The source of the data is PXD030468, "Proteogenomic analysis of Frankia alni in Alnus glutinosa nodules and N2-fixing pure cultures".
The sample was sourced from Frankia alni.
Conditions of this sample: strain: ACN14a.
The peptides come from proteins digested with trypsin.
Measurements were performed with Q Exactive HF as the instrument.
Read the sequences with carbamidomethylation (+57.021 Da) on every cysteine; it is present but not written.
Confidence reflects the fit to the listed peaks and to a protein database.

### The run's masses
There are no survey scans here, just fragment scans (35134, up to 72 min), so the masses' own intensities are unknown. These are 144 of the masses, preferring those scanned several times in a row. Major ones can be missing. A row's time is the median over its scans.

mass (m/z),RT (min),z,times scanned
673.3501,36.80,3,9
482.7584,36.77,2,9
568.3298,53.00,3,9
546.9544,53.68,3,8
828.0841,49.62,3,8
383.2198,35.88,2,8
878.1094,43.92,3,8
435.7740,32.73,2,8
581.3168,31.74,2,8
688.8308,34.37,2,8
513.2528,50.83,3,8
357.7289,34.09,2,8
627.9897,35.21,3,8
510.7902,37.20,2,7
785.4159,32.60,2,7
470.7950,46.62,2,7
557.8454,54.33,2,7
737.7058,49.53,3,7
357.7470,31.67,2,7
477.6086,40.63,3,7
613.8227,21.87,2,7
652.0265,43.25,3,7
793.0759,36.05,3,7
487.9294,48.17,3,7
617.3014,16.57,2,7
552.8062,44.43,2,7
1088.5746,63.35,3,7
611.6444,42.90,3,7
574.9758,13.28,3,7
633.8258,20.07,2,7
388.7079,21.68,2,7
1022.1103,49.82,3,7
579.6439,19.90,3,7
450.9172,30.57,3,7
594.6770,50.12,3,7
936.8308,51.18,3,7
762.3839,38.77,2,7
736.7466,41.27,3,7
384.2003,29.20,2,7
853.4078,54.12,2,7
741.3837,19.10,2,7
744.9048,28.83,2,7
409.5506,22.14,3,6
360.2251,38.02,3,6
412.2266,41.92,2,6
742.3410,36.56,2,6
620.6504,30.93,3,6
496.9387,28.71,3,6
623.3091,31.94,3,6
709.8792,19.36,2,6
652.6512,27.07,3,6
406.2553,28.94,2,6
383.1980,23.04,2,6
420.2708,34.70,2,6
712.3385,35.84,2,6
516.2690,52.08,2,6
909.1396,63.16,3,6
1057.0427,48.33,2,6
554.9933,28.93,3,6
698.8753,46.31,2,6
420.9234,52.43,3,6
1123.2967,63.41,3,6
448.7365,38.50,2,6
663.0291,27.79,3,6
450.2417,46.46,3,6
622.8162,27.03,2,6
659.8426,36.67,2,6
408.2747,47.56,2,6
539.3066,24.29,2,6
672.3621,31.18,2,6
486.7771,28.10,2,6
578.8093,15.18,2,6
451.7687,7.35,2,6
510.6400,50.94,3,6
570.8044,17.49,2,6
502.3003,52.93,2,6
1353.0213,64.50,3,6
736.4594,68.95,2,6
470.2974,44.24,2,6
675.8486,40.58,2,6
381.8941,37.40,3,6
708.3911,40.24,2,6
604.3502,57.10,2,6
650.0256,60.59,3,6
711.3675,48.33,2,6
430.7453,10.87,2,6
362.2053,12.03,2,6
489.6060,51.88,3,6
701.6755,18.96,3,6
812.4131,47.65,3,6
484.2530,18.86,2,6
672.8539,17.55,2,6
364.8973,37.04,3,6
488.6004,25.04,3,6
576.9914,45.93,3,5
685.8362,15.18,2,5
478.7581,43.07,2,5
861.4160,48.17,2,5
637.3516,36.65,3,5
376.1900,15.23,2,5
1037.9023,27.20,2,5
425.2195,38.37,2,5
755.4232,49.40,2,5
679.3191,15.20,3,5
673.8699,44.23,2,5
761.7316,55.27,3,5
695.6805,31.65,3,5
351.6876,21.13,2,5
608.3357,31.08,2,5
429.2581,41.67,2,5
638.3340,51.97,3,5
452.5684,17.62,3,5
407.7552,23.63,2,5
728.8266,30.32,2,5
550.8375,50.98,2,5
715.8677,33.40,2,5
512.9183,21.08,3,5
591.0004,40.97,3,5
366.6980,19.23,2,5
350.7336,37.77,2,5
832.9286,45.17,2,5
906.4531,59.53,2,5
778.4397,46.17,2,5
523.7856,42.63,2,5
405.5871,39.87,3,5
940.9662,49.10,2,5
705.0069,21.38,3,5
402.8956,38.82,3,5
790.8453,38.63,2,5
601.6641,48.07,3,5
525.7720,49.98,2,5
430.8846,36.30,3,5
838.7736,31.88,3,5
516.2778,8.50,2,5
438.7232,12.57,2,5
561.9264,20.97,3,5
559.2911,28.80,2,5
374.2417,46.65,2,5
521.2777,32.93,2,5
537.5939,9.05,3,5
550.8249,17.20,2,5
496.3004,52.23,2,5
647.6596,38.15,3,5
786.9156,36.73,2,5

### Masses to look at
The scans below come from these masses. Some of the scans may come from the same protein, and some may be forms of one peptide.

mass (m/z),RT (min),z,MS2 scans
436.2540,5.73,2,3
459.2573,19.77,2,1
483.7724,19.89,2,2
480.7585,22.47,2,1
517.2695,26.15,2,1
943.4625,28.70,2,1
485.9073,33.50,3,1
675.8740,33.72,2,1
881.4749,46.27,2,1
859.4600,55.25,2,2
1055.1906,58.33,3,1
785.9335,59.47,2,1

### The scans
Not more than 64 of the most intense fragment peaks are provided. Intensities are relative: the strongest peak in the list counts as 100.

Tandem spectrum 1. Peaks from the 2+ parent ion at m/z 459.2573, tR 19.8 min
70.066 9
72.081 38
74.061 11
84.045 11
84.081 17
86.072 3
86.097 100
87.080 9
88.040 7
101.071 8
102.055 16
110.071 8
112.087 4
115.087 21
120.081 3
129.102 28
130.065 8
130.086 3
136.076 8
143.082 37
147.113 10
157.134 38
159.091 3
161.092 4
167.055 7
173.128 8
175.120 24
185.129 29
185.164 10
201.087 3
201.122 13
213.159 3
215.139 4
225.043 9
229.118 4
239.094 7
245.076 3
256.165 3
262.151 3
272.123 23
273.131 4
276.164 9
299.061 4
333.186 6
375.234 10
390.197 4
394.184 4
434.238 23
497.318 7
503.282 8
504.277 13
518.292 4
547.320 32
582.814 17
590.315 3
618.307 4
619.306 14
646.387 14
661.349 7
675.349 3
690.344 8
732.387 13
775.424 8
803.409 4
Interpretation: AAEVLTASR (0.99)
From: ABC transporter ATP-binding protein (FRAAL5692, Q0RDZ2)
Annotation:
imm V: 72.081
imm T: 74.061
imm E-H2O: 84.045
imm L/I: 86.097
imm E: 102.055
imm R-NH3: 112.087
a2: 115.087
b2: 143.082
y1: 175.120
VL-CO internal: 185.164
AE internal: 201.087
EV-CO internal: 201.122
VL internal: 213.159
LT internal: 215.139
EV internal: 229.118
y2: 262.151
b3: 272.123
y3: 333.186
y4: 434.238
y5: 547.320
y6: 646.387
y7: 775.424
Probable second peptide in the scan: IRVQTSADEVTR (3+), giving y2 276.164, y3 375.234, b4 497.318, y4 504.277, y5 619.306, y6 690.344

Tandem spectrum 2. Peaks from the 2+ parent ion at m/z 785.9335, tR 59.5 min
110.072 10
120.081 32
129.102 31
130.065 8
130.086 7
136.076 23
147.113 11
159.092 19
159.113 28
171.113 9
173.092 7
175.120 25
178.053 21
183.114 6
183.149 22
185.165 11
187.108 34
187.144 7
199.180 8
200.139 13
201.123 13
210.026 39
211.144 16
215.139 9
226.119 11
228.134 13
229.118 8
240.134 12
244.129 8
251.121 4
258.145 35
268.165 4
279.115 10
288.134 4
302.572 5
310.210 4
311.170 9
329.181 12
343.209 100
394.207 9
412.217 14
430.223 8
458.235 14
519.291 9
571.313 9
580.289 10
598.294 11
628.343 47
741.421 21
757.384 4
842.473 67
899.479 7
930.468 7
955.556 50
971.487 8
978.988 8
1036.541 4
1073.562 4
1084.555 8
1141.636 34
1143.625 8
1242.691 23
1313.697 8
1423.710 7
Interpretation: SVAATWITLGLDPAR (0.99)
From: Tryptophan--tRNA ligase (trpS, Q0RCC0)
Annotation:
imm W: 159.092
a2: 159.113
VA internal: 171.113
AT internal: 173.092
y1: 175.120
b2: 187.108
IT-CO internal: 187.144
LD-CO internal: 201.123
IT internal: 215.139
AAT-H2O internal: 226.119
LD internal: 229.118
b3-H2O: 240.134
AAT internal: 244.129
b3: 258.145
TW internal: 288.134
b4-H2O: 311.170
b4: 329.181
y3: 343.209
b5-H2O: 412.217
b5: 430.223
y4: 458.235
y5: 571.313
b6-H2O: 598.294
y6: 628.343
y7: 741.421
y8: 842.473
y9: 955.556
y10: 1141.636
y11: 1242.691

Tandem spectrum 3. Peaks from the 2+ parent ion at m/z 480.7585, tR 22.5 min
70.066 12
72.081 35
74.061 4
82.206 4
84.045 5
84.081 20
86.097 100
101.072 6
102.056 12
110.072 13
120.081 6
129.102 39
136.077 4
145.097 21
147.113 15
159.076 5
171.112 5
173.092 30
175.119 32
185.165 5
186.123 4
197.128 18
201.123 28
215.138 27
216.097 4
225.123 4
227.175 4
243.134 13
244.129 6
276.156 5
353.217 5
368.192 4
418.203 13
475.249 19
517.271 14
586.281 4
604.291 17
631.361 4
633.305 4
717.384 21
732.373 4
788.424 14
Interpretation: TAASLVGADR (0.98)
From: 2-isopropylmalate synthase (leuA, Q0RDJ1)
Annotation:
imm V: 72.081
a1: 74.061
imm L/I: 86.097
a2: 145.097
AS internal: 159.076
b2: 173.092
y1: 175.119
SL internal: 201.123
b3: 244.129
y4: 418.203
y5: 517.271
y7: 717.384
y8: 788.424

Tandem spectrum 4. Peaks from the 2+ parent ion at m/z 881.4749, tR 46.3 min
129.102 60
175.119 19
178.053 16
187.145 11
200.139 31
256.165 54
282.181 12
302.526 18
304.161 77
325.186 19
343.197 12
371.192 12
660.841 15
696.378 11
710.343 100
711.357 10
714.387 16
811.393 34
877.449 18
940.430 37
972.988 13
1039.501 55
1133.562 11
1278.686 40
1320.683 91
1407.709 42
Interpretation: VGVVSPALVETPPPDER (0.99)
From: ABC transporter ATP-binding protein (FRAAL5692, Q0RDZ2)
Annotation:
a2: 129.102
y1: 175.119
b3: 256.165
PAL internal: 282.181
y2: 304.161
GVVS internal: 343.197
y12(2+): 660.841
y6: 710.343
y7: 811.393
y8: 940.430
y9: 1039.501
y12: 1320.683
y13: 1407.709

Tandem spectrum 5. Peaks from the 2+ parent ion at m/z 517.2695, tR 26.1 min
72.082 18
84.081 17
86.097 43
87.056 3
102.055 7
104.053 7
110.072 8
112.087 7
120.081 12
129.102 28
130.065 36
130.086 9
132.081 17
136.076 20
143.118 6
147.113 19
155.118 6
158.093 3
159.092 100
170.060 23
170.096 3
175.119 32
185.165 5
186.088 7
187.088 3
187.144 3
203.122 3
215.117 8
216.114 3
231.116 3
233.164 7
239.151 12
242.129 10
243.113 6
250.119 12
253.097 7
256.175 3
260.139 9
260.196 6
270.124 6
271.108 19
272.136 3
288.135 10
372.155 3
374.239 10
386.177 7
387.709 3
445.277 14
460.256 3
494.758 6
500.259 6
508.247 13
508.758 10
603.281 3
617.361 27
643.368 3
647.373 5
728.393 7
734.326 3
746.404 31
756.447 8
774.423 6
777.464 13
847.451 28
Interpretation: WTETAANIK (0.99)
From: Adenosylhomocysteinase (ahcY, Q0RAY6)
Annotation:
imm K-NH3: 84.081
imm L/I: 86.097
imm N: 87.056
imm E: 102.055
y1-H2O: 129.102
y1-NH3: 130.086
y1: 147.113
AN-CO internal: 158.093
imm W: 159.092
AN internal: 186.088
a2: 260.139
y2: 260.196
b2-H2O: 270.124
b2: 288.135
y3: 374.239
y4: 445.277
p-NH3(2+): 508.758
y6: 617.361
y7-H2O: 728.393
y7: 746.404
y8: 847.451

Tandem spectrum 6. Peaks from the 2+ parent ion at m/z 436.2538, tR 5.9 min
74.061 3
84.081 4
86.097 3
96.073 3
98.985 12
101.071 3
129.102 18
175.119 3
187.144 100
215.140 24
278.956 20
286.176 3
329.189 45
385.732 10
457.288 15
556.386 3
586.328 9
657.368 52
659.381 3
Interpretation: TIAEKPGR (0.99)
From: Adenosylhomocysteinase (ahcY, Q0RAY6)
Annotation:
a1: 74.061
imm K-NH3: 84.081
imm L/I: 86.097
y1: 175.119
a2: 187.144
b2: 215.140
b3: 286.176
y3: 329.189
y7(2+): 385.732
y4: 457.288
y5: 586.328
y6: 657.368

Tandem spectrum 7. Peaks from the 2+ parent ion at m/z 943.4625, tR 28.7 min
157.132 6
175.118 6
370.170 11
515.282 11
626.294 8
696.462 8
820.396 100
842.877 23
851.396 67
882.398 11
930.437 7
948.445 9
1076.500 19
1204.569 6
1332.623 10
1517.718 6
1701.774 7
Interpretation: ALPSGQQQQQPGGETFGR (0.90)
From: Bacterial proteasome activator (FRAAL6599, Q0RBG4)
Annotation:
a2: 157.132
y1: 175.118
PSGQ internal: 370.170
y8: 820.396
y16-NH3(2+): 842.877
y16(2+): 851.396
y9-H2O: 930.437
y9: 948.445
y10: 1076.500
y11: 1204.569
y12: 1332.623
y14: 1517.718
y16: 1701.774

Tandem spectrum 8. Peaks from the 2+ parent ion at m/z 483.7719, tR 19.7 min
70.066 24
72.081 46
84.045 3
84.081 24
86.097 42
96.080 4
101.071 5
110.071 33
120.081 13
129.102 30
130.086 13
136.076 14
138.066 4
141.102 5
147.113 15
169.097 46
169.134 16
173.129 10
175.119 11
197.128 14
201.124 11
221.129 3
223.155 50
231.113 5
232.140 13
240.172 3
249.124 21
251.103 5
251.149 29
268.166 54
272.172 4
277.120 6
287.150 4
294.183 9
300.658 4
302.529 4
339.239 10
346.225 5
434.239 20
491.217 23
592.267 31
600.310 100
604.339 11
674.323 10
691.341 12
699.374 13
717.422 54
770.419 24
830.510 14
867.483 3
Interpretation: VPAVPAQER (0.98)
From: ATP-dependent DNA helicase II (FRAAL5353, Q0REW8)
Annotation:
imm P: 70.066
imm V: 72.081
imm E-H2O: 84.045
imm Q: 101.071
a2: 169.134
y1: 175.119
b2: 197.128
a3: 240.172
b3: 268.166
y5(2+): 300.658
y8(2+): 434.239
y5: 600.310
y6: 699.374
y7: 770.419

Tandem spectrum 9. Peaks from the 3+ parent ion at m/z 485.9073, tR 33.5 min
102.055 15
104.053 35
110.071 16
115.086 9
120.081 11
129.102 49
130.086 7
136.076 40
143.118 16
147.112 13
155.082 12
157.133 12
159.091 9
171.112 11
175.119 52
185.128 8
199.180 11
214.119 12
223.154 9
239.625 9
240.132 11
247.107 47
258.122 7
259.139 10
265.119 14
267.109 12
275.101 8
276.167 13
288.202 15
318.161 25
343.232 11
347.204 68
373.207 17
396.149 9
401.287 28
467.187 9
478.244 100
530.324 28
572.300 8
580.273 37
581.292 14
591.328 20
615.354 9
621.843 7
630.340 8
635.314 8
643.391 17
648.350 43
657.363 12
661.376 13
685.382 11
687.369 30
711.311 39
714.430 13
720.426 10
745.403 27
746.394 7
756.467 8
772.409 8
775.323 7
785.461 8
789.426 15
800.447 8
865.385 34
Interpretation: LAEHEMPGLMATR (0.99)
From: Adenosylhomocysteinase (ahcY, Q0RAY6)
Annotation:
imm E: 102.055
imm M: 104.053
imm H: 110.071
GL-CO internal: 143.118
PG internal: 155.082
a2: 157.133
GL internal: 171.112
y1: 175.119
b2: 185.128
y4(2+): 239.625
y2-NH3: 259.139
EH internal: 267.109
y2: 276.167
y3: 347.204
y7(2+): 373.207
EHE internal: 396.149
AEHE internal: 467.187
y4: 478.244
b5: 580.273
y5: 591.328
y6-H2O: 630.340
y6: 648.350
b6: 711.311
y7: 745.403
b8: 865.385

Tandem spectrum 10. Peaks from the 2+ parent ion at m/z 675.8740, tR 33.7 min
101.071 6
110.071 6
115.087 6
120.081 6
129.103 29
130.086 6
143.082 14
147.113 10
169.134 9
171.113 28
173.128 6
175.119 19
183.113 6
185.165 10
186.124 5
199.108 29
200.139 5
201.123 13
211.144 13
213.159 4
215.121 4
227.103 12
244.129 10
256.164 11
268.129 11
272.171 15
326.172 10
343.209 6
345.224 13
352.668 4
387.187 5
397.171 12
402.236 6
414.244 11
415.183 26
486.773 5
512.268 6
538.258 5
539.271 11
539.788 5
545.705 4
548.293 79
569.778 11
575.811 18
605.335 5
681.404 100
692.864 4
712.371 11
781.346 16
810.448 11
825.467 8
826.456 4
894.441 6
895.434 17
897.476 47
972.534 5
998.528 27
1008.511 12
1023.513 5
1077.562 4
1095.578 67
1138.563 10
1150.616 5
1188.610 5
Interpretation: AALPTSEPAVAAPR (0.99)
From: 2-isopropylmalate synthase (leuA, Q0RDJ1)
Annotation:
a2: 115.087
b2: 143.082
AV internal: 171.113
y1: 175.119
PT internal: 199.108
LP internal: 211.144
EP internal: 227.103
b3: 256.164
y2: 272.171
y3: 343.209
y4: 414.244
PTSE internal: 415.183
y11(2+): 548.293
y7: 681.404
y8: 810.448
y9: 897.476
y10: 998.528
y11-H2O: 1077.562
y11: 1095.578

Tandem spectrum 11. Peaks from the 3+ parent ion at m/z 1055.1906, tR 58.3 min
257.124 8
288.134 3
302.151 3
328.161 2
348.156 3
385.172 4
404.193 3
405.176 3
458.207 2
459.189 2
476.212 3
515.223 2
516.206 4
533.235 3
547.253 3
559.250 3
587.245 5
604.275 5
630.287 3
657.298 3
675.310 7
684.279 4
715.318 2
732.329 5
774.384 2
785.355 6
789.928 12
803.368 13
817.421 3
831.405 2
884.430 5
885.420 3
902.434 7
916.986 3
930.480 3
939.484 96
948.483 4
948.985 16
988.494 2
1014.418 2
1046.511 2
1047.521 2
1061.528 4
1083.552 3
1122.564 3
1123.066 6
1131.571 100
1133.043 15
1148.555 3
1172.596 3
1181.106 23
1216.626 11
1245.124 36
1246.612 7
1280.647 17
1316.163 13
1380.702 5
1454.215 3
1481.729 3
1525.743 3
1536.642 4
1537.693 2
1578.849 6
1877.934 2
Interpretation: GAQFEAAGAVPATDPSDSEEYAIVLETLRR (0.90)
From: Adenosylhomocysteinase (ahcY, Q0RAY6)
Annotation:
b3: 257.124
FEA internal: 348.156
PATD internal: 385.172
b4: 404.193
QFE internal: 405.176
AQFE internal: 476.212
b5-H2O: 515.223
b5-NH3: 516.206
b5: 533.235
b6-NH3: 587.245
b6: 604.275
b7-H2O: 657.298
b7: 675.310
b8: 732.329
b9-H2O: 785.355
y13(2+): 789.928
b9: 803.368
b10-H2O: 884.430
b10-NH3: 885.420
b10: 902.434
y16-H2O(2+): 930.480
y16(2+): 939.484
y17-NH3(2+): 988.494
y18(2+): 1047.521
y20-H2O(2+): 1122.564
y20-NH3(2+): 1123.066
y20(2+): 1131.571
y21-NH3(2+): 1172.596
y21(2+): 1181.106
y22(2+): 1216.626
y23(2+): 1245.124
y24(2+): 1280.647
y25(2+): 1316.163
y26(2+): 1380.702
y27(2+): 1454.215
y13: 1578.849
y16: 1877.934

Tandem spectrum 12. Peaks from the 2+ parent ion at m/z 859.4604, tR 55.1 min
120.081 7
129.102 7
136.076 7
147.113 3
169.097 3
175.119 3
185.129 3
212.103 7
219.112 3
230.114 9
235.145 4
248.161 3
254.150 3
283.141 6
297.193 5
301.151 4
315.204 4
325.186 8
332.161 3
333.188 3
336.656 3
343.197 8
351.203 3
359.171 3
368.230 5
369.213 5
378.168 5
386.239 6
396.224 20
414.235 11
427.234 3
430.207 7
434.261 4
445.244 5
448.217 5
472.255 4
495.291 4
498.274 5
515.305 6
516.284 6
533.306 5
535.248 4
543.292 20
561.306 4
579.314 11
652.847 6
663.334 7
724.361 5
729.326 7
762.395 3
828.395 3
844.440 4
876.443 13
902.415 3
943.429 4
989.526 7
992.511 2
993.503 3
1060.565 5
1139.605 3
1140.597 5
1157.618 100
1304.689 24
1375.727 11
Interpretation: AGTLAFPAINVNDSVTK (0.99)
From: Adenosylhomocysteinase (ahcY, Q0RAY6)
Annotation:
imm F: 120.081
y1-H2O: 129.102
y1: 147.113
PA internal: 169.097
LA internal: 185.129
b3-H2O: 212.103
AF internal: 219.112
b3: 230.114
y2: 248.161
a4: 315.204
b4-H2O: 325.186
b4: 343.197
a5: 386.239
b5-H2O: 396.224
b5: 414.235
y8-NH3(2+): 430.207
y4: 434.261
PAINV internal: 495.291
a6: 533.306
b6-H2O: 543.292
b6: 561.306
y11(2+): 579.314
y12(2+): 652.847
y6: 663.334
y7: 762.395
y8: 876.443
y9: 989.526
y10: 1060.565
y11-H2O: 1139.605
y11-NH3: 1140.597
y11: 1157.618
y12: 1304.689
y13: 1375.727

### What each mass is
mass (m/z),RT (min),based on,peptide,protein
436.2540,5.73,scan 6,TIAEKPGR,ahcY
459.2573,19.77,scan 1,AAEVLTASR,ABC transporter ATP-binding protein (Q0RDZ2)
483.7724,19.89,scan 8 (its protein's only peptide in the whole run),VPAVPAQER,ATP-dependent DNA helicase II (Q0REW8) (rests on one peptide)
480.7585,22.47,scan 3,TAASLVGADR,leuA
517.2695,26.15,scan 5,WTETAANIK,ahcY
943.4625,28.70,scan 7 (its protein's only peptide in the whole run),ALPSGQQQQQPGGETFGR,Bacterial proteasome activator (Q0RBG4) (rests on one peptide)
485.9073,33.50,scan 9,LAEHEMPGLMATR,ahcY
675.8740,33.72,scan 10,AALPTSEPAVAAPR,leuA
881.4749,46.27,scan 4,VGVVSPALVETPPPDER,ABC transporter ATP-binding protein (Q0RDZ2)
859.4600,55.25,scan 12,AGTLAFPAINVNDSVTK,ahcY
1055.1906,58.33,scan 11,GAQFEAAGAVPATDPSDSEEYAIVLETLRR,ahcY
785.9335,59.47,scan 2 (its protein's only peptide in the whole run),SVAATWITLGLDPAR,trpS (rests on one peptide)

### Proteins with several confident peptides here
- Scans 1 and 4: 2 peptides of ABC transporter ATP-binding protein (FRAAL5692, Q0RDZ2). These scans cover residues 102-118 and 251-259 of its 295 residues.
- Scans 3 and 10: 2 peptides of 2-isopropylmalate synthase (leuA, Q0RDJ1). These scans cover residues 128-137 and 575-588 of its 599 residues.
- Scans 5, 6, 9, 11 and 12: 5 peptides of Adenosylhomocysteinase (ahcY, Q0RAY6). These scans cover residues 11-23, 139-185 and 204-220 of its 467 residues.